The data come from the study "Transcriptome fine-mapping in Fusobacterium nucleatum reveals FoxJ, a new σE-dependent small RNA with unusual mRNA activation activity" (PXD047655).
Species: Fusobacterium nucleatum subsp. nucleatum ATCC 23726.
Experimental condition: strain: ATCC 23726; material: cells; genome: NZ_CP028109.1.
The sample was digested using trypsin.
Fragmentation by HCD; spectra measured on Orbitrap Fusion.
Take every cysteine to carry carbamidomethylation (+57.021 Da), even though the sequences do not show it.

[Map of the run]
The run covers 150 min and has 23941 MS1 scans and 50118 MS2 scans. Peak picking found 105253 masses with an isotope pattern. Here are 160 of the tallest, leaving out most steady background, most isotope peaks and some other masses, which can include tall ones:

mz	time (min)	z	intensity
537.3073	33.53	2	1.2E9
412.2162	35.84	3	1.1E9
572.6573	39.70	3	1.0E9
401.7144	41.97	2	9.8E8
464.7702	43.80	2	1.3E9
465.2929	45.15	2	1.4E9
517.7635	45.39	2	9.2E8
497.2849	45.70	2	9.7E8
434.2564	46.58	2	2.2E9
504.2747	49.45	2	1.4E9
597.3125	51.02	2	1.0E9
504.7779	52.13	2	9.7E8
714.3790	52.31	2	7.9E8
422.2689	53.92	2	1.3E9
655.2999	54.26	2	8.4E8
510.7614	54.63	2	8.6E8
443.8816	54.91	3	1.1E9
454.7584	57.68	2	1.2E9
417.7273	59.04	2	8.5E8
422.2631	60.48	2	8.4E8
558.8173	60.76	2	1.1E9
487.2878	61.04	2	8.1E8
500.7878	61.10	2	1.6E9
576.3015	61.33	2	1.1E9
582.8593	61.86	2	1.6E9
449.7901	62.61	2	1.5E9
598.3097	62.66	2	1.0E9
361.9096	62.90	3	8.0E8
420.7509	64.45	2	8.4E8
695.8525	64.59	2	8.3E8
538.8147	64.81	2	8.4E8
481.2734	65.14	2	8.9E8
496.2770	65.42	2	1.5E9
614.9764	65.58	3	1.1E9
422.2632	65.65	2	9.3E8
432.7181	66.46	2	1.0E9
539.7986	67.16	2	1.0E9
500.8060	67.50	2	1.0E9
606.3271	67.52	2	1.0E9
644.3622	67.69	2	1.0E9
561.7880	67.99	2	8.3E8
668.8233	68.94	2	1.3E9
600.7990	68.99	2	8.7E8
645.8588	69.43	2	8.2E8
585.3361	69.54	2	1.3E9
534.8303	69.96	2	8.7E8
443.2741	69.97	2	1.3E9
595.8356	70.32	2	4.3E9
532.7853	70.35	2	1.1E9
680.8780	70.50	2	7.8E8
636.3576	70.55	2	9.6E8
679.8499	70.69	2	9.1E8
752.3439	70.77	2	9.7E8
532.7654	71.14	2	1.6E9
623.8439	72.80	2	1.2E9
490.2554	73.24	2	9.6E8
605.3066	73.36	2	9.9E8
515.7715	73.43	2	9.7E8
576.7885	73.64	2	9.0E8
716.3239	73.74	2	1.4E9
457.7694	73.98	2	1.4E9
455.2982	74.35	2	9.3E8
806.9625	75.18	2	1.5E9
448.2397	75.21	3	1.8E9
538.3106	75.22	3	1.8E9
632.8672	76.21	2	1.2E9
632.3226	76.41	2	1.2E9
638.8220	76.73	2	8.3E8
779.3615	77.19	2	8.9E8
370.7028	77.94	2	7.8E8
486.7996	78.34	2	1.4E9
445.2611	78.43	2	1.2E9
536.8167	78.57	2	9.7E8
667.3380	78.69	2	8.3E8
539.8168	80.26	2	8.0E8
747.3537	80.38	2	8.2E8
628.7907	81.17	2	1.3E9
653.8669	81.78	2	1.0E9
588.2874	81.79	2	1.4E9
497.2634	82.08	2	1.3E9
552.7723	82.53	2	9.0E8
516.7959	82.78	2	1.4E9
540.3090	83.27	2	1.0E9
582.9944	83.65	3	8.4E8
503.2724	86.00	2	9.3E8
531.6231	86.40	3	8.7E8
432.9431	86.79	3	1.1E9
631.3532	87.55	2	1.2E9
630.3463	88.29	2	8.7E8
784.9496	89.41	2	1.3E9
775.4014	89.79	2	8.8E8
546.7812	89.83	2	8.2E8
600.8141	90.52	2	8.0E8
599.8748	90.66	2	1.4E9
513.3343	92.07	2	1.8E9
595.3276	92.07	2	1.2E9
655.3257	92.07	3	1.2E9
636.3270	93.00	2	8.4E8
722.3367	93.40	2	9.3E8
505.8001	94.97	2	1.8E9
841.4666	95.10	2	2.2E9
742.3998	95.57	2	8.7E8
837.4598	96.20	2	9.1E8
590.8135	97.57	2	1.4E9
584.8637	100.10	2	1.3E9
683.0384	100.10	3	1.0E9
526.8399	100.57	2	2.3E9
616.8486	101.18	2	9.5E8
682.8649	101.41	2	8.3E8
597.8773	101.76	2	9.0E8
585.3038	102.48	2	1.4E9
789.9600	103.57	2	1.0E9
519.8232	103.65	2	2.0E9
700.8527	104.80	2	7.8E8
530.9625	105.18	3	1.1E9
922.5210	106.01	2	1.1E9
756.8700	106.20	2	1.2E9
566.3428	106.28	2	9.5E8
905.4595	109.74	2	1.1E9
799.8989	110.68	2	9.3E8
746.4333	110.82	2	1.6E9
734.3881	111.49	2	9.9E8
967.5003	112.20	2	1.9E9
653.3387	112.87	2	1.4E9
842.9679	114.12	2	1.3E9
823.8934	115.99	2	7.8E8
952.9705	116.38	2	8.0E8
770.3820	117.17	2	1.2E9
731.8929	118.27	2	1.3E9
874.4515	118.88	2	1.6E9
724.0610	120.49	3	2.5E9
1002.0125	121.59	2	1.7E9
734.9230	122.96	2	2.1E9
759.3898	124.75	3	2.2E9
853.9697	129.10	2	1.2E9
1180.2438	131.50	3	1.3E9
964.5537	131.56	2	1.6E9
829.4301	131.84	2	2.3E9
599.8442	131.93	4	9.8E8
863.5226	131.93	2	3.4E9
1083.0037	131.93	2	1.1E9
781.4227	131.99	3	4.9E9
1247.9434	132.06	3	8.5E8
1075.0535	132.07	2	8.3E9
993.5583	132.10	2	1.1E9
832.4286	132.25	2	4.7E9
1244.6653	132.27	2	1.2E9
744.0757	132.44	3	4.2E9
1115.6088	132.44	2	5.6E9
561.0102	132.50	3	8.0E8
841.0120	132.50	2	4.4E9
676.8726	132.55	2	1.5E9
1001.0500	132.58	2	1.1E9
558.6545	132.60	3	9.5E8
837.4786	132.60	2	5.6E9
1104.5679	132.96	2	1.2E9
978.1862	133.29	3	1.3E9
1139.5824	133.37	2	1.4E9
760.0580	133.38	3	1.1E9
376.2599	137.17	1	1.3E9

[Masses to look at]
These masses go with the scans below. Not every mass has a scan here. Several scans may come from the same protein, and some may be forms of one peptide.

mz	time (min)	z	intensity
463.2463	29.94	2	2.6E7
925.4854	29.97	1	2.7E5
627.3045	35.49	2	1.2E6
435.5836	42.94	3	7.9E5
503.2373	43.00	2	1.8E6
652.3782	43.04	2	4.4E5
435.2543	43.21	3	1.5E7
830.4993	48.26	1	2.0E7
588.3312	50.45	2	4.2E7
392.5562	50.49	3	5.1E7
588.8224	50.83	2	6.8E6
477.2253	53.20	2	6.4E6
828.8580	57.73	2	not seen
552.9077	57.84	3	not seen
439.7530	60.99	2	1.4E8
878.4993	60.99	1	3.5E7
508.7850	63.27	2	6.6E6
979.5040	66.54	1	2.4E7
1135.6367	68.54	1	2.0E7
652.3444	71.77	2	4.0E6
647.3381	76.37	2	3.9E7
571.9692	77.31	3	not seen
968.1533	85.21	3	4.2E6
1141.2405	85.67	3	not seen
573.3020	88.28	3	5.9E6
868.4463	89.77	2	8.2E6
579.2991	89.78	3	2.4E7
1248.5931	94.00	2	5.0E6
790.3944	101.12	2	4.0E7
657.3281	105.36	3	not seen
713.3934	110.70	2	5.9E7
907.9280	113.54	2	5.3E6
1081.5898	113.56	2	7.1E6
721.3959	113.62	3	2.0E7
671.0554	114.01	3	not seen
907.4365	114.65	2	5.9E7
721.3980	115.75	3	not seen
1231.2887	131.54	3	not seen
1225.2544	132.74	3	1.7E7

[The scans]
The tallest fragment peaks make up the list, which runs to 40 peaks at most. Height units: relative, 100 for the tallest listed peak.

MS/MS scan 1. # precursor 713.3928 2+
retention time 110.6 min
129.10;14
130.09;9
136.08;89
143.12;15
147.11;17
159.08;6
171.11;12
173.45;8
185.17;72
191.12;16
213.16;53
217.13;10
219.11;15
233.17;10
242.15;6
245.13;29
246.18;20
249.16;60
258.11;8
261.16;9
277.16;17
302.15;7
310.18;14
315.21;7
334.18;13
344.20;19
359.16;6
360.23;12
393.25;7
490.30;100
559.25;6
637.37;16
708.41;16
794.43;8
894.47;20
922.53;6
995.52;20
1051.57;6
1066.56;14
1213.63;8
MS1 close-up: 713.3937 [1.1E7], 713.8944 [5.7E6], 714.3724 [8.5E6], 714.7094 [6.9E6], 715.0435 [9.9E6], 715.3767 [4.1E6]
Peptide call: VLFATGEAFPFVK
Reliability: very strong
Identified fragments: 147.11 = y1 +K, 246.18 = y2 +V, 393.25 = y3 +F, 490.30 = y4 +P, 637.37 = y5 +F, 708.41 = y6 +A, 894.47 = y8 +GE, 995.52 = y9 +T, 1066.56 = y10 +A, 1213.63 = y11 +F, 213.16 = b2 +VL, 360.23 = b3 +F, 129.10 = y1-H2O, 130.09 = y1-NH3, 185.17 = a2, 159.08 = int(TG), 191.12 = int(FA-CO), 217.13 = int(FP-CO), 219.11 = int(FA), 233.17 = int(LF-CO), 245.13 = int(FP), 258.11 = int(GEA), 261.16 = int(LF), 344.20 = int(PFV), 359.16 = int(ATGE)
Probably mixed in: YLGIASQDELEKLEELYK (3+, m/z 714.37): 277.16 = b2, 310.18 = y2, 334.18 = b3, 794.43 = y6, 922.53 = y7, 1051.57 = y8

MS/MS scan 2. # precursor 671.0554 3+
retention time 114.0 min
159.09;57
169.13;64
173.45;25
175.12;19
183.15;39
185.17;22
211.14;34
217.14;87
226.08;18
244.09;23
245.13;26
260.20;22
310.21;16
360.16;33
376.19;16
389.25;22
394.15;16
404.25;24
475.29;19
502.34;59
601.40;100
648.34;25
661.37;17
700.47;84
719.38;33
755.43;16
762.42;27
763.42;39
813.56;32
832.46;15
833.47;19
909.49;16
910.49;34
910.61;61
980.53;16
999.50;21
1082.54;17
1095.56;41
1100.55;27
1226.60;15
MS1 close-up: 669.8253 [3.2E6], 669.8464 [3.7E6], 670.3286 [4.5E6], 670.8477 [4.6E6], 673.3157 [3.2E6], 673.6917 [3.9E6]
Peptide call: KLGLDVEEDTPLVVIITR picked at isotope +1
Reliability: very strong
Identified fragments: 175.12 = y1 +R, 389.25 = y3 +IT, 502.34 = y4 +I, 601.40 = y5 +V, 700.47 = y6 +V, 813.56 = y7 +L, 910.61 = y8 +P, 755.43 = b7, 999.50 = b9 +ED, 1100.55 = b10 +T, 1082.54 = b10-H2O, 310.21 = int(PLV)

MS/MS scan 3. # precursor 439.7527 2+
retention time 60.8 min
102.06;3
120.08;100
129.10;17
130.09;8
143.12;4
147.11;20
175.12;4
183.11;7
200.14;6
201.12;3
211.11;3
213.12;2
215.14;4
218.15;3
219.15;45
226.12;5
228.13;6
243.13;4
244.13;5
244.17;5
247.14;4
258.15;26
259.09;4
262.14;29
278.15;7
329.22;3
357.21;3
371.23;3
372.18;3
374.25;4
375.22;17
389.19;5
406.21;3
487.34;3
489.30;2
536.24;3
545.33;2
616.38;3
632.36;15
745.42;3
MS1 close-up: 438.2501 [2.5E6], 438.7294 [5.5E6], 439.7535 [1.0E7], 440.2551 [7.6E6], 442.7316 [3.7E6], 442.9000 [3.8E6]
Peptide call: FVSGIIDK
Reliability: very strong
Identified fragments: 147.11 = y1 +K, 262.14 = y2 +D, 375.22 = y3 +I, 545.33 = y5 +GI, 632.36 = y6 +S, 247.14 = b2 +FV, 129.10 = y1-H2O, 130.09 = y1-NH3, 244.13 = y2-H2O, 357.21 = y3-H2O, 219.15 = a2, 258.15 = int(SGI), 371.23 = int(SGII), 120.08 = imm F

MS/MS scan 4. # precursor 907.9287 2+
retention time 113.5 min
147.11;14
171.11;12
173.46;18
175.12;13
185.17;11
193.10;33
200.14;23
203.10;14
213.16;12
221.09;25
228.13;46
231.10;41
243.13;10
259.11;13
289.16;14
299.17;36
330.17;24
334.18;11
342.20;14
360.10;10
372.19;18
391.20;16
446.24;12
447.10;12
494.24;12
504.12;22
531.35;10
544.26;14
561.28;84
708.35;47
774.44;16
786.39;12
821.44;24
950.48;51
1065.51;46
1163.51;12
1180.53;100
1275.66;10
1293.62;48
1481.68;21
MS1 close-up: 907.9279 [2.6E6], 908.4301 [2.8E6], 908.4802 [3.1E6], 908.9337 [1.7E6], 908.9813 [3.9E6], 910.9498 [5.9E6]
Peptide call: GYLGMLN(deam)DEIFPMTGR
Reliability: very strong
Identified fragments: 175.12 = y1 +R, 561.28 = y5, 708.35 = y6 +F, 821.44 = y7 +I, 950.48 = y8 +E, 1065.51 = y9 +D, 1180.53 = y10 +N(deam), 1293.62 = y11 +L, 1481.68 = y13 +GM, 221.09 = b2 +GY, 334.18 = b3 +L, 391.20 = b4 +G, 544.26 = y5-NH3, 1163.51 = y10-NH3, 193.10 = a2, 171.11 = int(LG), 243.13 = int(EI), 360.10 = int(N(deam)DE)

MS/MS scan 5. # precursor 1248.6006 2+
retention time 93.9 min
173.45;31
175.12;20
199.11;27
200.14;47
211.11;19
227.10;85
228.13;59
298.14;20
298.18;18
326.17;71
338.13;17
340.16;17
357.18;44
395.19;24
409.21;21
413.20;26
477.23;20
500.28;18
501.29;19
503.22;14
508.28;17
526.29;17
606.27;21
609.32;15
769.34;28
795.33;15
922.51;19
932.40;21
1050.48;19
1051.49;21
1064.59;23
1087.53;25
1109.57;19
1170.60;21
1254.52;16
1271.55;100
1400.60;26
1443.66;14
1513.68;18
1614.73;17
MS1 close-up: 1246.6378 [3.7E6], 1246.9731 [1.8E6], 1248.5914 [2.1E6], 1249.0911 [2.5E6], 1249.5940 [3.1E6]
Peptide call: NLEPEVSLTLEPNQYYENSEK
Reliability: strong
Identified fragments: 477.23 = y4, 606.27 = y5 +E, 769.34 = y6 +Y, 932.40 = y7 +Y, 1271.55 = y10 +PNQ, 1400.60 = y11 +E, 1513.68 = y12 +L, 1614.73 = y13 +T, 228.13 = b2 +NL, 357.18 = b3 +E, 1254.52 = y10-NH3, 211.11 = b2-NH3, 200.14 = a2, 326.17 = int(PEV), 340.16 = int(PNQ), 413.20 = int(PEVS), 503.22 = int(PNQY), 526.29 = int(PEVSL), 795.33 = int(PNQYYE)

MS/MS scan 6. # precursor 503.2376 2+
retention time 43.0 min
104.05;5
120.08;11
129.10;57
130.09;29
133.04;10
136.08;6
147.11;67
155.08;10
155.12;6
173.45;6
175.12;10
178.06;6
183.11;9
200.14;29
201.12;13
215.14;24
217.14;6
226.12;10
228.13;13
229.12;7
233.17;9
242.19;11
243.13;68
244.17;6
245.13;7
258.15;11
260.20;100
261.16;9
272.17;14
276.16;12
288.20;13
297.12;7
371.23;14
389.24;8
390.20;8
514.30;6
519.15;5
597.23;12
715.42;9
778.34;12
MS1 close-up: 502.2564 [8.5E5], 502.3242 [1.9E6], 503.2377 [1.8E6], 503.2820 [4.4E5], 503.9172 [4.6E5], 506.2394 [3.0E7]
Peptide call: QANADDMIK
Reliability: weak
Competing matches: NICDENLK, very weak
Identified fragments (best match): 147.11 = y1 +K, 260.20 = y2 +I, 129.10 = y1-H2O, 130.09 = y1-NH3, 242.19 = y2-H2O, 297.12 = b3-NH3, 597.23 = b6-H2O, 104.05 = imm M

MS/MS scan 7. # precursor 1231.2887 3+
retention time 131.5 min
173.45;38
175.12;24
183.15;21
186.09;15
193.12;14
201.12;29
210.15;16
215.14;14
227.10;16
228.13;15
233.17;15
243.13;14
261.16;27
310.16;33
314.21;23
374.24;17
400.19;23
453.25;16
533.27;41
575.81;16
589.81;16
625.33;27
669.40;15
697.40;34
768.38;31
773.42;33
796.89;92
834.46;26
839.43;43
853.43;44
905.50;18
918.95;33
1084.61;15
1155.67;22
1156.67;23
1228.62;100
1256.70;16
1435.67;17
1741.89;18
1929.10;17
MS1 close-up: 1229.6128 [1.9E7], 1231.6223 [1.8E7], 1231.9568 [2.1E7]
Peptide call: RAGDLALHACIAGGGDGIMIPEMDNPIEMLALQLK picked at isotope +1
Reliability: strong
Identified fragments: 1741.89 = y15, 400.19 = b4, 697.40 = b7 +LAL, 834.46 = b8 +H, 905.50 = b9 +A, 453.25 = b9++, 533.27 = b10++ +C, 589.81 = b11++ +I, 625.33 = b12++ +A, 768.38 = b16++, 796.89 = b17++ +G, 853.43 = b18++ +I, 918.95 = b19++ +M, 669.40 = a7, 186.09 = int(AGG), 215.14 = int(IE-CO), 227.10 = int(PE), 243.13 = int(IE)

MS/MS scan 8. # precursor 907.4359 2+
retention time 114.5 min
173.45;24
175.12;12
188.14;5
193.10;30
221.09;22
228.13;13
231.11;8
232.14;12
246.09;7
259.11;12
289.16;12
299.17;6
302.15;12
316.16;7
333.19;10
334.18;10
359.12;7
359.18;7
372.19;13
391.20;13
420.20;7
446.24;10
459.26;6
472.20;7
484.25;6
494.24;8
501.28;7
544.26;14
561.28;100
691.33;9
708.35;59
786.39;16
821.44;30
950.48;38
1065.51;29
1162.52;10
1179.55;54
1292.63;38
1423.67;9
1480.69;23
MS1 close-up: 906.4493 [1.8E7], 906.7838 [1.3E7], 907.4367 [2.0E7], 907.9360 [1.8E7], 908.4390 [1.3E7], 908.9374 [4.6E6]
Compared with scan 4, this peptide measures about 0.99 Da lighter. Recurring here: that scan's b3, b4, y1, y5, y6, y7, y8 and y9. Shifted by that mass: that scan's y10 to 1179.55, y11 to 1292.63, y13 to 1480.69.
Peptide call: GYLGMLNDEIFPMTGR
Reliability: very strong
Identified fragments: 175.12 = y1 +R, 232.14 = y2 +G, 333.19 = y3 +T, 561.28 = y5 +PM, 708.35 = y6 +F, 821.44 = y7 +I, 950.48 = y8 +E, 1065.51 = y9 +D, 1179.55 = y10 +N, 1292.63 = y11 +L, 1423.67 = y12 +M, 1480.69 = y13 +G, 221.09 = b2 +GY, 334.18 = b3 +L, 391.20 = b4 +G, 544.26 = y5-NH3, 691.33 = y6-NH3, 1162.52 = y10-NH3, 316.16 = b3-H2O, 193.10 = a2, 228.13 = int(LN), 302.15 = int(LGM), 359.12 = int(NDE), 359.18 = int(MLN), 472.20 = int(LNDE)

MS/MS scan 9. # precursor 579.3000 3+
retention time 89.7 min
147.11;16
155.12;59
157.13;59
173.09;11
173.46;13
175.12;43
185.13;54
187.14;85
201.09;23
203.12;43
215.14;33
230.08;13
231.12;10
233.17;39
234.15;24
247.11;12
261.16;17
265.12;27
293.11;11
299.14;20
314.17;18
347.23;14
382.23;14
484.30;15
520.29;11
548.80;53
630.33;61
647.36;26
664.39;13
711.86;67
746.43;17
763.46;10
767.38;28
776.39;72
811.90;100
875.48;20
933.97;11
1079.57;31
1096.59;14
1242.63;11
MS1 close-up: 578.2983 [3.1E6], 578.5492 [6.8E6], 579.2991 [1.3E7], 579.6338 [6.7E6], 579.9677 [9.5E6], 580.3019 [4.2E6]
Peptide call: IAEYYGFEVYGIRR
Reliability: very strong
Identified fragments: 175.12 = y1 +R, 664.39 = y5, 763.46 = y6 +V, 382.23 = y6++, 520.29 = y8++ +FE, 1096.59 = y9 +G, 548.80 = y9++, 630.33 = y10++ +Y, 711.86 = y11++ +Y, 776.39 = y12++ +E, 811.90 = y13++ +A, 185.13 = b2 +IA, 314.17 = b3 +E, 484.30 = y4-NH3, 647.36 = y5-NH3, 746.43 = y6-NH3, 875.48 = y7-NH3, 1079.57 = y9-NH3, 1242.63 = y10-NH3, 767.38 = y12-H2O++, 157.13 = a2, 173.09 = int(AE-CO), 201.09 = int(AE), 265.12 = int(EY-CO), 293.11 = int(EY)

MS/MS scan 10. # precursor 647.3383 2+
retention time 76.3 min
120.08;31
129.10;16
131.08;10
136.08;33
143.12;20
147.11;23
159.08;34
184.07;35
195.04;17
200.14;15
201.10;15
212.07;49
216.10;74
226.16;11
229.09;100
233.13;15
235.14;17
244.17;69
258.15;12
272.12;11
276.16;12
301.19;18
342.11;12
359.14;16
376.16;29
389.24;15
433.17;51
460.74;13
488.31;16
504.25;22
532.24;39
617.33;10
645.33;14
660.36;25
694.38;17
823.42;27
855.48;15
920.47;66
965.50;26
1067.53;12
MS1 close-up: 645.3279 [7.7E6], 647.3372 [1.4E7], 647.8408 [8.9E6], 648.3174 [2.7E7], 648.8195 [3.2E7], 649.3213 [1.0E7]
Peptide call: TGGLGDVSYSLPK
Reliability: very strong
Identified fragments: 147.11 = y1 +K, 244.17 = y2 +P, 694.38 = y6, 965.50 = y9 +GDV, 159.08 = b2 +TG, 216.10 = b3 +G, 129.10 = y1-H2O, 226.16 = y2-H2O, 131.08 = a2, 272.12 = int(GDV), 136.08 = imm Y
Probably mixed in: NNFPYGDVIEK (2+, m/z 648.32): 229.09 = b2, 276.16 = y2, 376.16 = b3, 389.24 = y3, 488.31 = y4, 660.36 = y6, 823.42 = y7, 920.47 = y8

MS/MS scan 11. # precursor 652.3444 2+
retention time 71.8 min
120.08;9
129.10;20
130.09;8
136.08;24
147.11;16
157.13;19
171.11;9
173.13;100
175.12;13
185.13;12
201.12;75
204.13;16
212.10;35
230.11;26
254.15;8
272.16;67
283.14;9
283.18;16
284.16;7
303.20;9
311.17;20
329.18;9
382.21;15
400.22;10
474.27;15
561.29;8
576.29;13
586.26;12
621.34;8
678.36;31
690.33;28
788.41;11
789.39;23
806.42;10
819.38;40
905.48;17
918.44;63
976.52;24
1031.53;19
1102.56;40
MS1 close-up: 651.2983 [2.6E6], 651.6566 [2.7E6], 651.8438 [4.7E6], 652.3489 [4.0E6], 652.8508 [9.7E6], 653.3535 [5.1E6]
Peptide call: TVAIVENGSWAR picked at isotope +1
Reliability: strong
Identified fragments: 175.12 = y1 +R, 576.29 = y5, 690.33 = y6 +N, 819.38 = y7 +E, 918.44 = y8 +V, 1031.53 = y9 +I, 1102.56 = y10 +A, 201.12 = b2 +TV, 272.16 = b3 +A, 254.15 = b3-H2O, 173.13 = a2, 157.13 = int(AI-CO), 171.11 = int(VA), 185.13 = int(AI)
Probably mixed in: GATVAVQGFGNVGK (2+, m/z 652.85): 147.11 = y1, 204.13 = y2, 230.11 = b3, 303.20 = y3, 329.18 = b4, 400.22 = b5, 474.27 = y5, 621.34 = y6, 678.36 = y7, 806.42 = y8, 905.48 = y9, 976.52 = y10

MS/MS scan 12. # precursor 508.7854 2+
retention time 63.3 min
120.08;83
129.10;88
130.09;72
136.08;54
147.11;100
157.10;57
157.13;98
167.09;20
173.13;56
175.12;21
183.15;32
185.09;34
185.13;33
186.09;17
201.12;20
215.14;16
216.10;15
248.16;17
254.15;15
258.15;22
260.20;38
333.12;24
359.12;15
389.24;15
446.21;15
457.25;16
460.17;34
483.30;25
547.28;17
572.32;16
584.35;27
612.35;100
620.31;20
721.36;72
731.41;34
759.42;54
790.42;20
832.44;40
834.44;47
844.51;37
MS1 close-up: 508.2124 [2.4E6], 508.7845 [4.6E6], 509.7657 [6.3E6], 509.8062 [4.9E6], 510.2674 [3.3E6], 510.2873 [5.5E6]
Peptide call: LSGIVN(deam)GIDK
Reliability: weak
Competing matches: ALTNEDILK, very weak
Identified fragments (best match): 147.11 = y1 +K, 547.28 = y5, 201.12 = b2 +LS, 258.15 = b3 +G, 129.10 = y1-H2O, 130.09 = y1-NH3, 173.13 = a2

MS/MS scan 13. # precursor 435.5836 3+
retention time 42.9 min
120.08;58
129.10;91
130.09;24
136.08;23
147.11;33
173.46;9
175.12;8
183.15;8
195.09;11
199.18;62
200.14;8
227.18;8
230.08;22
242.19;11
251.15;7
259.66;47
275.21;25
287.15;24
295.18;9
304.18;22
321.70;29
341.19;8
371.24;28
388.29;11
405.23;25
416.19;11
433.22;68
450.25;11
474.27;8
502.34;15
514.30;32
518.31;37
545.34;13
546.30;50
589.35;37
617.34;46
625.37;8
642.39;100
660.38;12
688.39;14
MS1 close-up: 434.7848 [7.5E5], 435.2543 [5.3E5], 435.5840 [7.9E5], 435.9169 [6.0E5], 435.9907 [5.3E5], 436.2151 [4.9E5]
Peptide call: FREIAAN(deam)NLKK
Reliability: strong
Competing matches: FREIAANN(deam)LKK, very weak
Identified fragments (best match): 147.11 = y1 +K, 275.21 = y2 +K, 388.29 = y3 +L, 502.34 = y4 +N, 304.18 = b2 +FR, 433.22 = b3 +E, 546.30 = b4 +I, 617.34 = b5 +A, 129.10 = y1-H2O, 130.09 = y1-NH3, 287.15 = b2-NH3, 416.19 = b3-NH3, 405.23 = a3, 518.31 = a4, 589.35 = a5, 120.08 = imm F

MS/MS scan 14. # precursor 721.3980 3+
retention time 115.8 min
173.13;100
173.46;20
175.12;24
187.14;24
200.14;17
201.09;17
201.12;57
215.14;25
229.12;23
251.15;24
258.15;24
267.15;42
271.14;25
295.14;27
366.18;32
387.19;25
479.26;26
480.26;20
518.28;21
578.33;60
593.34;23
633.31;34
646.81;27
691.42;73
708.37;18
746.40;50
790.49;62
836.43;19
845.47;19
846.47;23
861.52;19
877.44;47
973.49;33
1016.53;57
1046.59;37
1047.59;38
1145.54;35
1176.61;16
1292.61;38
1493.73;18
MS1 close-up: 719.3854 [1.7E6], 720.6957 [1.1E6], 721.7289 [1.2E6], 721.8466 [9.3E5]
Peptide call: LHDIVLVAEGVGNVLDIEEK
Reliability: very strong
Identified fragments: 518.28 = y4, 633.31 = y5 +D, 746.40 = y6 +L, 845.47 = y7 +V, 480.26 = y8++ +N, 1016.53 = y9 +G, 251.15 = b2 +LH, 366.18 = b3 +D, 479.26 = b4 +I, 578.33 = b5 +V, 691.42 = b6 +L, 790.49 = b7 +V, 861.52 = b8 +A, 1047.59 = b10 +EG, 258.15 = y2-H2O, 387.19 = y3-H2O, 593.34 = b12-H2O++, 201.09 = int(AE), 201.12 = int(DI-CO), 229.12 = int(DI), 271.14 = int(VGN)

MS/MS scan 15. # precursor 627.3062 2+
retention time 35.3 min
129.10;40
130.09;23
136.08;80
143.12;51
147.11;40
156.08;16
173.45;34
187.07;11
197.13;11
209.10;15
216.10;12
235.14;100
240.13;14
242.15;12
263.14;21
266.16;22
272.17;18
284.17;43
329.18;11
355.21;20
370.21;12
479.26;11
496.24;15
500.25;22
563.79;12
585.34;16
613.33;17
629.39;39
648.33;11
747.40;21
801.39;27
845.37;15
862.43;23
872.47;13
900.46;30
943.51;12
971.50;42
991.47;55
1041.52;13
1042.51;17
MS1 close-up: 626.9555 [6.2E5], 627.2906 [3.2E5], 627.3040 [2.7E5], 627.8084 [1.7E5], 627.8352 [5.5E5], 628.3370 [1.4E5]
Peptide call: YVEDVERTDK
Reliability: very strong
Identified fragments: 147.11 = y1 +K, 648.33 = y5, 747.40 = y6 +V, 862.43 = y7 +D, 991.47 = y8 +E, 496.24 = y8++, 263.14 = b2 +YV, 129.10 = y1-H2O, 130.09 = y1-NH3, 235.14 = a2, 500.25 = int(DVER), 136.08 = imm Y

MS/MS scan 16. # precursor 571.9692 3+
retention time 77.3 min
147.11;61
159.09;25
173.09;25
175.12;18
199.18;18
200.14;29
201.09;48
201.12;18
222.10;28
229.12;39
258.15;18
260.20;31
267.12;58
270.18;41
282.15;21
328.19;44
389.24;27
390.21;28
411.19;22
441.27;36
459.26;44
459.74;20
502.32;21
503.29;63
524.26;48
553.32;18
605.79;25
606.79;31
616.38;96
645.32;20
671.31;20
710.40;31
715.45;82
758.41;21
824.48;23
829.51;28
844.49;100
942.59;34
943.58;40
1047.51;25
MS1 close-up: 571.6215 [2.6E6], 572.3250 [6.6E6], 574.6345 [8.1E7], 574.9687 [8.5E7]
Peptide call: MYHRPNVWQEIIK
Reliability: strong
Identified fragments: 147.11 = y1 +K, 260.20 = y2 +I, 502.32 = y4 +EI, 710.40 = y11++, 606.79 = b9++, 671.31 = b10++ +E, 267.12 = a2, 159.09 = imm W
Probably mixed in: EAVEVLLQSR (2+, m/z 572.32): 175.12 = y1, 201.09 = b2, 390.21 = y3, 503.29 = y4, 616.38 = y5, 715.45 = y6, 844.49 = y7

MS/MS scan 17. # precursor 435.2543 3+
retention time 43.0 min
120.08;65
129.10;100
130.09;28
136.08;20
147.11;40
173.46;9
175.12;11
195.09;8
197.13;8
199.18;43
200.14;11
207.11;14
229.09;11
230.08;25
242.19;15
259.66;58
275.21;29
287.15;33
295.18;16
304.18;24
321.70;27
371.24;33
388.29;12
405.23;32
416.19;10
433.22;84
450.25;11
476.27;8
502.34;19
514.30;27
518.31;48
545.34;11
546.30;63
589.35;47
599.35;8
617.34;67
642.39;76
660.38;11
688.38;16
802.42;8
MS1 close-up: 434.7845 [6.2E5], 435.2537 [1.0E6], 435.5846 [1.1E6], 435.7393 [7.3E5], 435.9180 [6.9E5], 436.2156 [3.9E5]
Compared with scan 13, this peptide measures about 0.99 Da lighter. The peaks in common include that scan's b2, b3, b4, b5, y1, y2, y3 and y4.
Peptide call: FREIAANNLKK
Reliability: very strong
Identified fragments: 147.11 = y1 +K, 275.21 = y2 +K, 388.29 = y3 +L, 502.34 = y4 +N, 304.18 = b2 +FR, 433.22 = b3 +E, 546.30 = b4 +I, 617.34 = b5 +A, 688.38 = b6 +A, 802.42 = b7 +N, 129.10 = y1-H2O, 130.09 = y1-NH3, 599.35 = y5-NH3, 287.15 = b2-NH3, 416.19 = b3-NH3, 405.23 = a3, 518.31 = a4, 589.35 = a5, 229.09 = int(NN), 242.19 = int(LK), 120.08 = imm F

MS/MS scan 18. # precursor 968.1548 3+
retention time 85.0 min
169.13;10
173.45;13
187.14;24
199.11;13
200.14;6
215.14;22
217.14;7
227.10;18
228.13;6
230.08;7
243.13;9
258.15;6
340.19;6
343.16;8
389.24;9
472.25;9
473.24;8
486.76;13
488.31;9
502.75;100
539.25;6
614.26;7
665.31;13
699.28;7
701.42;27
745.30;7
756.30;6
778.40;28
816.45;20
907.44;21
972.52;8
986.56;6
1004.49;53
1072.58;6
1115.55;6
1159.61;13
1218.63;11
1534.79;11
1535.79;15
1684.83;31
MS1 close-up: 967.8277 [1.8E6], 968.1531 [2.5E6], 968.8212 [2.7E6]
Peptide call: no confident match

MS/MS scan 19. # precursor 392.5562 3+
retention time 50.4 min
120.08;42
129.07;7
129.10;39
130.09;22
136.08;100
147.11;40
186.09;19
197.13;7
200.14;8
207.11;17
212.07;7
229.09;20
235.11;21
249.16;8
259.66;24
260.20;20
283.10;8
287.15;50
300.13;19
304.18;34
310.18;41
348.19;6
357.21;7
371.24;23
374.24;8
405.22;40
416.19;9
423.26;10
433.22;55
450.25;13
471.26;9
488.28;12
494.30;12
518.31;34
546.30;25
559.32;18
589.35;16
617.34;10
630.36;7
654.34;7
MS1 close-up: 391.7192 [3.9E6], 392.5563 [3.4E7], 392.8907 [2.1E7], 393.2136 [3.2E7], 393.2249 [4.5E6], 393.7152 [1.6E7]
Relative to scan 17, this peptide measures about 128.09 Da lighter. The peaks in common include scan 17's b2, b3, b4, b5 and y1. Shifted by that mass: that scan's y3 to 260.20 (y2 here), y4 to 374.24 (y3 here).
Peptide call: FREIAANNLK
Reliability: very strong
Identified fragments: 147.11 = y1 +K, 260.20 = y2 +L, 374.24 = y3 +N, 488.28 = y4 +N, 559.32 = y5 +A, 630.36 = y6 +A, 304.18 = b2 +FR, 433.22 = b3 +E, 546.30 = b4 +I, 617.34 = b5 +A, 129.10 = y1-H2O, 130.09 = y1-NH3, 357.21 = y3-NH3, 471.26 = y4-NH3, 287.15 = b2-NH3, 416.19 = b3-NH3, 405.22 = a3, 518.31 = a4, 589.35 = a5, 186.09 = int(AN), 229.09 = int(NN), 300.13 = int(ANN), 120.08 = imm F

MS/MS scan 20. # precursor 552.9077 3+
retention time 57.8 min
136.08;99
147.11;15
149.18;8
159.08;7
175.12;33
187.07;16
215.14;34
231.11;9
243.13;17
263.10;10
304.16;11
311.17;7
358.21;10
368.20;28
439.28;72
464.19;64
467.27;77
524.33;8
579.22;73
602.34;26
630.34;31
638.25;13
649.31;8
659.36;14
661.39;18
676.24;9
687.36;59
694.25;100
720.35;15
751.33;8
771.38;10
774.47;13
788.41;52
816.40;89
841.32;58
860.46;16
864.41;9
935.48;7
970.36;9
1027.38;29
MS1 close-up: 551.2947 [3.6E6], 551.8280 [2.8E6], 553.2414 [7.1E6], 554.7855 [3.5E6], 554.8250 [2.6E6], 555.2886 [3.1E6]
Peptide call: RPNVYGEFDDCER
Reliability: very strong
Identified fragments: 175.12 = y1 +R, 304.16 = y2 +E, 464.19 = y3 +C, 579.22 = y4 +D, 694.25 = y5 +D, 841.32 = y6 +F, 970.36 = y7 +E, 1027.38 = y8 +G, 368.20 = b3 +RPN, 467.27 = b4 +V, 630.34 = b5 +Y, 687.36 = b6 +G, 816.40 = b7 +E, 676.24 = y5-H2O, 439.28 = a4, 602.34 = a5, 659.36 = a6, 788.41 = a7, 159.08 = int(GE-CO), 187.07 = int(GE), 263.10 = int(FD), 311.17 = int(PNV), 136.08 = imm Y

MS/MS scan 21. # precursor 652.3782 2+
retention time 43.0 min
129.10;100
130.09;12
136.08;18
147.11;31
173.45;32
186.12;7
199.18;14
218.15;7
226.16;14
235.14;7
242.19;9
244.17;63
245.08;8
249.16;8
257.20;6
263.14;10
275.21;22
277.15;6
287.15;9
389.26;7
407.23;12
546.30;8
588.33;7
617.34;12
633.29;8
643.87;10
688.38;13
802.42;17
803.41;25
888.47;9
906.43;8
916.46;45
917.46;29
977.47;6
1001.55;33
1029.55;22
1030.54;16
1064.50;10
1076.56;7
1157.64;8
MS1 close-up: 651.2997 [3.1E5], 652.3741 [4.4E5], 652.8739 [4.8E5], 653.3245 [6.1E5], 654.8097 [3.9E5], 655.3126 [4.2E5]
Same neutral mass as scan 17, at another charge and at about the same time. Recurring here: that scan's b4, b5, b6, b7, y1 and y2.
Peptide call: FREIAANNLKK
Reliability: very strong
Identified fragments: 147.11 = y1 +K, 275.21 = y2 +K, 546.30 = b4, 617.34 = b5 +A, 688.38 = b6 +A, 802.42 = b7 +N, 916.46 = b8 +N, 1029.55 = b9 +L, 1157.64 = b10 +K, 129.10 = y1-H2O, 130.09 = y1-NH3, 257.20 = y2-H2O, 287.15 = b2-NH3, 888.47 = a8, 1001.55 = a9, 643.87 = precursor-NH3++

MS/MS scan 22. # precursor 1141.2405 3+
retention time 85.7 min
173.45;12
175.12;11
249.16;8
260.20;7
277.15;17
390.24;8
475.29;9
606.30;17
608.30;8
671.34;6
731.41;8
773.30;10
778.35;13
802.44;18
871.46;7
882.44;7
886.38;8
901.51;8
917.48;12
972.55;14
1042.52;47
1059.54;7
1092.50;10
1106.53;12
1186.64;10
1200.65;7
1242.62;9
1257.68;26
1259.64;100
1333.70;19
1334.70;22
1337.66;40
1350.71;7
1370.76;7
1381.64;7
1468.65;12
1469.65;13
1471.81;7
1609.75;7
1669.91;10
Peptide call: unidentified

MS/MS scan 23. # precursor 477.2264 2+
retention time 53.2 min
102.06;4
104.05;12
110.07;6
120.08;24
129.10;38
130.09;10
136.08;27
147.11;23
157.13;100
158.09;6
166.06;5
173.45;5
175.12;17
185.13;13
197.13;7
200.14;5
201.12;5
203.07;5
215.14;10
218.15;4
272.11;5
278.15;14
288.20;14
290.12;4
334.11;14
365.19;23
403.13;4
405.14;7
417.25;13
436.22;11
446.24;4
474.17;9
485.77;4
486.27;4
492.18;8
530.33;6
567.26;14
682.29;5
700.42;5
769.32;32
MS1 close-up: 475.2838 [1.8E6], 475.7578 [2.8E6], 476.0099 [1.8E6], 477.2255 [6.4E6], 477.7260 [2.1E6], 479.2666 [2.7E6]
Peptide call: AISDMASMK
Reliability: very strong
Identified fragments: 147.11 = y1 +K, 278.15 = y2 +M, 365.19 = y3 +S, 436.22 = y4 +A, 567.26 = y5 +M, 682.29 = y6 +D, 769.32 = y7 +S, 185.13 = b2 +AI, 129.10 = y1-H2O, 130.09 = y1-NH3, 157.13 = a2, 201.12 = int(IS), 203.07 = int(SD), 272.11 = int(MAS-H2O), 290.12 = int(MAS), 334.11 = int(SDM), 405.14 = int(SDMA), 104.05 = imm M

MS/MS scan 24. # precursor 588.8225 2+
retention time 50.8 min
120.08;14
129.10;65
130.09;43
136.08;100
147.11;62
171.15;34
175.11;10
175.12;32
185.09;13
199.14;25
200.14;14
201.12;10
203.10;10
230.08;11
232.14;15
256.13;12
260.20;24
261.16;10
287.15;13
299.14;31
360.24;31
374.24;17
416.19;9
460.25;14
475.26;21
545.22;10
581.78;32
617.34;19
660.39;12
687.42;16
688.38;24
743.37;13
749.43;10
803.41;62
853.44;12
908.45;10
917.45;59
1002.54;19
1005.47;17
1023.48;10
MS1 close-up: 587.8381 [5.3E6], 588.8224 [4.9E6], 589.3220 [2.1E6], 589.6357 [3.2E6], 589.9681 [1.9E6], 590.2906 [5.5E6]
Against scan 19, the neutral mass is about 0.98 Da heavier. Shared peaks include that scan's b5, y1, y2 and y3.
Peptide call: FREIAAN(deam)NLK
Reliability: very strong
Identified fragments: 147.11 = y1 +K, 260.20 = y2 +L, 374.24 = y3 +N, 617.34 = b5, 688.38 = b6 +A, 803.41 = b7 +N(deam), 917.45 = b8 +N, 129.10 = y1-H2O, 130.09 = y1-NH3, 287.15 = b2-NH3, 416.19 = b3-NH3, 660.39 = a6, 120.08 = imm F

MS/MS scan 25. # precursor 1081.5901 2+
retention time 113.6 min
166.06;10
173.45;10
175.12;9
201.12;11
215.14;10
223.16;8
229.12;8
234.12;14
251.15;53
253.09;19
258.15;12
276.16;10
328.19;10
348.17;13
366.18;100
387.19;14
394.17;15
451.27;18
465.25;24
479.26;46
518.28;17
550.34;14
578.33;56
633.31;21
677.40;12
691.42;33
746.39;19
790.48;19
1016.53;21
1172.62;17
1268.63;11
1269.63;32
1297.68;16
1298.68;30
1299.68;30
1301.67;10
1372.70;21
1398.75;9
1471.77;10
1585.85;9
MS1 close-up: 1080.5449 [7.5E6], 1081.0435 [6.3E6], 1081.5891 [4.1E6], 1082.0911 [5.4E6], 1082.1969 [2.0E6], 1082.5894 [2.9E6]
Same neutral mass as scan 14, at another charge, but 2 min earlier. Shared peaks include that scan's b4, b5, b6, b7, y4, y5, y6 and y9.
Peptide call: LHDIVLVAEGVGNVLDIEEK
Reliability: very strong
Identified fragments: 276.16 = y2 +EK, 518.28 = y4 +IE, 633.31 = y5 +D, 746.39 = y6 +L, 1016.53 = y9 +GNV, 1172.62 = y11 +GV, 1301.67 = y12 +E, 1372.70 = y13 +A, 1471.77 = y14 +V, 251.15 = b2 +LH, 366.18 = b3 +D, 479.26 = b4 +I, 578.33 = b5 +V, 691.42 = b6 +L, 790.48 = b7 +V, 258.15 = y2-H2O, 387.19 = y3-H2O, 348.17 = b3-H2O, 223.16 = a2, 451.27 = a4, 550.34 = a5, 201.12 = int(DI-CO), 229.12 = int(DI), 253.09 = int(HD), 328.19 = int(DIV), 465.25 = int(HDIV)

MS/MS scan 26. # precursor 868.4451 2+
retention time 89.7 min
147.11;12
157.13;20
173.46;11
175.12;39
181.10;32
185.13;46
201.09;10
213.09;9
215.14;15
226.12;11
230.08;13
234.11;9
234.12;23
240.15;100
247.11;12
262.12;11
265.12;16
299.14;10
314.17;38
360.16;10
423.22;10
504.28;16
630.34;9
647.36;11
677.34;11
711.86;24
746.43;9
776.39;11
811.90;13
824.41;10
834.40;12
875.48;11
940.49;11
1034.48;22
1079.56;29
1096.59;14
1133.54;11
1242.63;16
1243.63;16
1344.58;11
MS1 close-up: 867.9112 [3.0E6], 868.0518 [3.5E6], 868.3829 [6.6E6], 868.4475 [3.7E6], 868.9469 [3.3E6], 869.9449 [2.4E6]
The same neutral mass as scan 9, in a different charge state and at about the same time. Shared peaks include scan 9's b2, b3, y1, y9, y10++, y11++, y12++ and y13++.
Peptide call: IAEYYGFEVYGIRR
Reliability: strong
Identified fragments: 175.12 = y1 +R, 1096.59 = y9, 630.34 = y10++ +Y, 711.86 = y11++ +Y, 776.39 = y12++ +E, 811.90 = y13++ +A, 185.13 = b2 +IA, 314.17 = b3 +E, 647.36 = y5-NH3, 746.43 = y6-NH3, 875.48 = y7-NH3, 1079.56 = y9-NH3, 1242.63 = y10-NH3, 157.13 = a2, 201.09 = int(AE), 1243.63 = y10-NH3 13C

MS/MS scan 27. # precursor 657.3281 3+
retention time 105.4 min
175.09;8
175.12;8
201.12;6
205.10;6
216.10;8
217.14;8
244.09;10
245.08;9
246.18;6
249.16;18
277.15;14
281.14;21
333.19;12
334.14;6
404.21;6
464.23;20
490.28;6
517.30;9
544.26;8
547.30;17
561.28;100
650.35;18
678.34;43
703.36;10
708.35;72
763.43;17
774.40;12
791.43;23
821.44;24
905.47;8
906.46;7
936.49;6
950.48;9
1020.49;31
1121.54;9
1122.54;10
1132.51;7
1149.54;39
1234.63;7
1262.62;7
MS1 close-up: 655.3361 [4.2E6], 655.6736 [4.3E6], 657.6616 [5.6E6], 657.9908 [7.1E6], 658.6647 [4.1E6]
Relative to scan 8, this peptide measures about 156.11 Da heavier. Recurring here: scan 8's y1, y3, y5, y6, y7 and y8. Shifted by that mass: scan 8's b3 to 490.28 (b4 here), b4 to 547.30 (b5 here).
Peptide call: RGYLGMLNDEIFPMTGR
Reliability: very strong
Identified fragments: 175.12 = y1 +R, 333.19 = y3 +TG, 464.23 = y4 +M, 561.28 = y5 +P, 281.14 = y5++, 708.35 = y6 +F, 821.44 = y7 +I, 950.48 = y8 +E, 490.28 = b4, 547.30 = b5 +G, 678.34 = b6 +M, 791.43 = b7 +L, 905.47 = b8 +N, 1020.49 = b9 +D, 1149.54 = b10 +E, 1262.62 = b11 +I, 544.26 = y5-NH3, 774.40 = b7-NH3, 1132.51 = b10-NH3, 650.35 = a6, 763.43 = a7, 1121.54 = a10, 1234.63 = a11, 245.08 = int(DE), 249.16 = int(YL-CO), 277.15 = int(YL)

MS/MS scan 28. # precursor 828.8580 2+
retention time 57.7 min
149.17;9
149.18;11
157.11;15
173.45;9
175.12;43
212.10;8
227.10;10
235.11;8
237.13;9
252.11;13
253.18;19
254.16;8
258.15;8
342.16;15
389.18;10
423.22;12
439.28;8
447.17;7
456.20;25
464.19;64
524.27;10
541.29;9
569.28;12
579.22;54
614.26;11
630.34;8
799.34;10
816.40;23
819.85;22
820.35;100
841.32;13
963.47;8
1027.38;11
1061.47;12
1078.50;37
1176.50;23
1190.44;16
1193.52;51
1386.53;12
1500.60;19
Same neutral mass as scan 20, in a different charge state and at about the same time. Shared peaks include that scan's b5, b7, y1, y3, y4, y6 and y8.
Peptide call: RPNVYGEFDDCER
Reliability: very strong
Identified fragments: 175.12 = y1 +R, 464.19 = y3 +CE, 579.22 = y4 +D, 841.32 = y6 +FD, 1027.38 = y8 +GE, 1190.44 = y9 +Y, 1500.60 = y12 +PNV, 254.16 = b2 +RP, 630.34 = b5 +NVY, 816.40 = b7 +GE, 963.47 = b8 +F, 1078.50 = b9 +D, 1193.52 = b10 +D, 157.11 = y1-H2O, 447.17 = y3-NH3, 1386.53 = y11-NH3, 237.13 = b2-NH3, 1061.47 = b9-NH3, 1176.50 = b10-NH3, 819.85 = precursor-H2O++, 820.35 = precursor-NH3++, 212.10 = int(PN)

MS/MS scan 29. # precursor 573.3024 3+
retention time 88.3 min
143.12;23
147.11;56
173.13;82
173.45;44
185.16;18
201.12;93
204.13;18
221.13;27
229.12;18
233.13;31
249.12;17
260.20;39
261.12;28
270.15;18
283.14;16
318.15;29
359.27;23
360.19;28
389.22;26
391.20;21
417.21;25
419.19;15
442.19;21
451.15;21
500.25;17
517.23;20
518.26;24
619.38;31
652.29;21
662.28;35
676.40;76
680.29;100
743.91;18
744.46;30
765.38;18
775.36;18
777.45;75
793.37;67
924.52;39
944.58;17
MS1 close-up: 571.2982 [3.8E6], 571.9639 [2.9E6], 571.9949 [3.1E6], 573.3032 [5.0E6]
Peptide call: KTDN(deam)GYIFTGPYVIK picked at isotope +1
Reliability: strong
Identified fragments: 147.11 = y1 +K, 260.20 = y2 +I, 359.27 = y3 +V, 619.38 = y5 +PY, 676.40 = y6 +G, 777.45 = y7 +T, 924.52 = y8 +F, 517.23 = b5, 680.29 = b6 +Y, 793.37 = b7 +I, 442.19 = b4-H2O, 662.28 = b6-H2O, 775.36 = b7-H2O, 652.29 = a6, 765.38 = a7, 221.13 = int(FT-CO), 233.13 = int(PY-CO), 249.12 = int(FT), 261.12 = int(PY), 318.15 = int(GPY), 360.19 = int(PYV), 417.21 = int(GPYV), 419.19 = int(TGPY), 451.15 = int(DN(deam)GY)

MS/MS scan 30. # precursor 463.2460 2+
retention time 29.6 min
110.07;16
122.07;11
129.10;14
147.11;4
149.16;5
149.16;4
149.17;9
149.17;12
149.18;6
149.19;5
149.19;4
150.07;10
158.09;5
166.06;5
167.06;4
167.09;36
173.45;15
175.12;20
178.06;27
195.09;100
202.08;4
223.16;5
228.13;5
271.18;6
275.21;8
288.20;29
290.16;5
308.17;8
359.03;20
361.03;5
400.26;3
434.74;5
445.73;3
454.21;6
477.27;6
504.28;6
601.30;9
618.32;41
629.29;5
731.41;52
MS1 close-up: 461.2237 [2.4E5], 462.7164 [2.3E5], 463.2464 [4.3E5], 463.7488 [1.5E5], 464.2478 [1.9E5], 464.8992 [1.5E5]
Peptide call: GHINSEIR
Reliability: very strong
Identified fragments: 175.12 = y1 +R, 288.20 = y2 +I, 504.28 = y4 +SE, 618.32 = y5 +N, 731.41 = y6 +I, 434.74 = y7++ +H, 195.09 = b2 +GH, 308.17 = b3 +I, 158.09 = y1-NH3, 271.18 = y2-NH3, 601.30 = y5-NH3, 290.16 = b3-H2O, 167.09 = a2, 202.08 = int(NS), 228.13 = int(IN), 110.07 = imm H

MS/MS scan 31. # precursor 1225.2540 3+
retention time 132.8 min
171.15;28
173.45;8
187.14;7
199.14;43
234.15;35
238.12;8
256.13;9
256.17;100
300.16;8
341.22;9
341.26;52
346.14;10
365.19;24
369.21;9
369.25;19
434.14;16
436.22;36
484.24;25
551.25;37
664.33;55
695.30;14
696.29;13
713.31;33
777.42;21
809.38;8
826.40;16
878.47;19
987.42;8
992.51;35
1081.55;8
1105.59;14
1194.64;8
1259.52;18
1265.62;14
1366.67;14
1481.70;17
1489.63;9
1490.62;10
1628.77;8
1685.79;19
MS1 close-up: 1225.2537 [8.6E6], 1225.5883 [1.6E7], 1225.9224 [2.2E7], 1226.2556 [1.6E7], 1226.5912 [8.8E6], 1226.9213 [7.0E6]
Peptide call: VVGIPGTIDNDICGTDFTLGFDTCLNTILDAMSK
Reliability: very strong
Identified fragments: 234.15 = y2 +SK, 365.19 = y3 +M, 436.22 = y4 +A, 551.25 = y5 +D, 664.33 = y6 +L, 777.42 = y7 +I, 878.47 = y8 +T, 992.51 = y9 +N, 1105.59 = y10 +L, 1265.62 = y11 +C, 1366.67 = y12 +T, 1481.70 = y13 +D, 1628.77 = y14 +F, 1685.79 = y15 +G, 199.14 = b2 +VV, 256.17 = b3 +G, 369.25 = b4 +I, 1081.55 = b11, 1194.64 = b12 +I, 171.15 = a2, 341.26 = a4, 238.12 = int(PGT-H2O), 256.13 = int(PGT), 300.16 = int(LDA), 369.21 = int(IPGT), 434.14 = int(CGTD), 484.24 = int(PGTID)

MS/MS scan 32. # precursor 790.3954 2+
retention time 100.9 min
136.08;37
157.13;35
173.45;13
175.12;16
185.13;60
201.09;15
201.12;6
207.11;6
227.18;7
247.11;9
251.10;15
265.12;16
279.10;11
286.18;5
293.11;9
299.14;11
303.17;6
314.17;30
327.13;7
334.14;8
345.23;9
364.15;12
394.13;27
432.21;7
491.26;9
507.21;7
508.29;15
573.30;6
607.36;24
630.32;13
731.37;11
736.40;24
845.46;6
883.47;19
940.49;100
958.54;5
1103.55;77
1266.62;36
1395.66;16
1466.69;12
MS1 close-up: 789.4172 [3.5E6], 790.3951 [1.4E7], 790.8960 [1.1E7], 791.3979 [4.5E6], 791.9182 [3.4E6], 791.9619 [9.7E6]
Relative to scan 26, this peptide measures about 156.10 Da lighter. Recurring here: scan 26's b2, b3 and y1. Shifted by that mass: scan 26's y9 to 940.49 (y8 here).
Peptide call: IAEYYGFEVYGIR
Reliability: very strong
Identified fragments: 175.12 = y1 +R, 345.23 = y3 +GI, 508.29 = y4 +Y, 607.36 = y5 +V, 736.40 = y6 +E, 883.47 = y7 +F, 940.49 = y8 +G, 1103.55 = y9 +Y, 1266.62 = y10 +Y, 1395.66 = y11 +E, 1466.69 = y12 +A, 185.13 = b2 +IA, 314.17 = b3 +E, 491.26 = y4-NH3, 157.13 = a2, 286.18 = a3, 201.09 = int(AE), 265.12 = int(EY-CO), 293.11 = int(EY), 299.14 = int(YY-CO), 327.13 = int(YY), 334.14 = int(GFE), 364.15 = int(AEY), 136.08 = imm Y
Probably mixed in: DYDILLITGPNTGGK (2+, m/z 788.92): 279.10 = b2, 394.13 = b3, 507.21 = b4, 573.30 = y6, 630.32 = y7, 731.37 = y8

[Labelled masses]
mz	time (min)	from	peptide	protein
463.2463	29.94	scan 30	GHINSEIR	pfkA
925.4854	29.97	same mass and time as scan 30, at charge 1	GHINSEIR	pfkA
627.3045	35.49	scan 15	YVEDVERTDK	oppA
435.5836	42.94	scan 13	FREIAAN(deam)NLKK (site uncertain)	pfkA
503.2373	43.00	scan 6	QANADDMIK (uncertain)	glgA, if the peptide is right
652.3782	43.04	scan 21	FREIAANNLKK	pfkA
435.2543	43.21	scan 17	FREIAANNLKK	pfkA
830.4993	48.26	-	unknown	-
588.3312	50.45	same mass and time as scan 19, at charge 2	FREIAANNLK	pfkA
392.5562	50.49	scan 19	FREIAANNLK	pfkA
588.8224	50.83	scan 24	FREIAAN(deam)NLK	pfkA
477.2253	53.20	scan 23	AISDMASMK	oppA
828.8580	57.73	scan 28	RPNVYGEFDDCER	glgA
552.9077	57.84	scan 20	RPNVYGEFDDCER	glgA
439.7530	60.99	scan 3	FVSGIIDK	pfkA
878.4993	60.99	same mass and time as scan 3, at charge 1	FVSGIIDK	pfkA
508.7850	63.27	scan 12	LSGIVN(deam)GIDK (uncertain)	glgA, if the peptide is right
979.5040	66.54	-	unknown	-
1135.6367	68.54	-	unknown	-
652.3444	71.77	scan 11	TVAIVENGSWAR picked at isotope +1	Metallo-beta-lactamase domain protein (D5RDA1)
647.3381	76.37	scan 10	TGGLGDVSYSLPK	glgA
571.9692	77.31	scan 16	MYHRPNVWQEIIK	glgA
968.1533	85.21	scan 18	unknown	-
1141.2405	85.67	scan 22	unknown	-
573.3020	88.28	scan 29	KTDN(deam)GYIFTGPYVIK picked at isotope +1	oppA
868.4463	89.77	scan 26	IAEYYGFEVYGIRR	pfkA
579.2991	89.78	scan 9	IAEYYGFEVYGIRR	pfkA
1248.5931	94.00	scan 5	NLEPEVSLTLEPNQYYENSEK	oppA
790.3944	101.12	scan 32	IAEYYGFEVYGIR	pfkA
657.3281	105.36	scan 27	RGYLGMLNDEIFPMTGR	pfkA
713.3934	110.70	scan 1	VLFATGEAFPFVK	glgA
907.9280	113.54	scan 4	GYLGMLN(deam)DEIFPMTGR	pfkA
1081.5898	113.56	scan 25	LHDIVLVAEGVGNVLDIEEK	pfkA
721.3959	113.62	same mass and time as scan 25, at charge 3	LHDIVLVAEGVGNVLDIEEK	pfkA
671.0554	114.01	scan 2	KLGLDVEEDTPLVVIITR picked at isotope +1	a variant or close relative of glgA
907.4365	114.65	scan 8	GYLGMLNDEIFPMTGR	pfkA
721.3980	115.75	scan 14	LHDIVLVAEGVGNVLDIEEK	pfkA
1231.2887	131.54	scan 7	RAGDLALHACIAGGGDGIMIPEMDNPIEMLALQLK picked at isotope +1	pfkA
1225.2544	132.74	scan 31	VVGIPGTIDNDICGTDFTLGFDTCLNTILDAMSK	pfkA

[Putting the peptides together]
- Scans 1, 2, 10, 16, 20 and 28: 5 peptides of Glycogen synthase (glgA, Q8RF65) or of its close relatives. Scans 6 and 12 may belong here too.
- Scans 3, 4, 7, 8, 9, 13, 14, 17, 19, 21, 24, 25, 26, 27, 30, 31 and 32: 11 peptides of ATP-dependent 6-phosphofructokinase (pfkA, Q8RG98). These scans cover residues 27-64, 82-92, 121-154, 174-208, 216-235 and 238-245 of its 322 residues.
- Scans 5, 15, 23 and 29: 4 peptides of ABC transporter, substrate-binding protein, family 5 (oppA, D5RFD6). These scans cover residues 80-89, 169-204 and 212-220 of its 499 residues.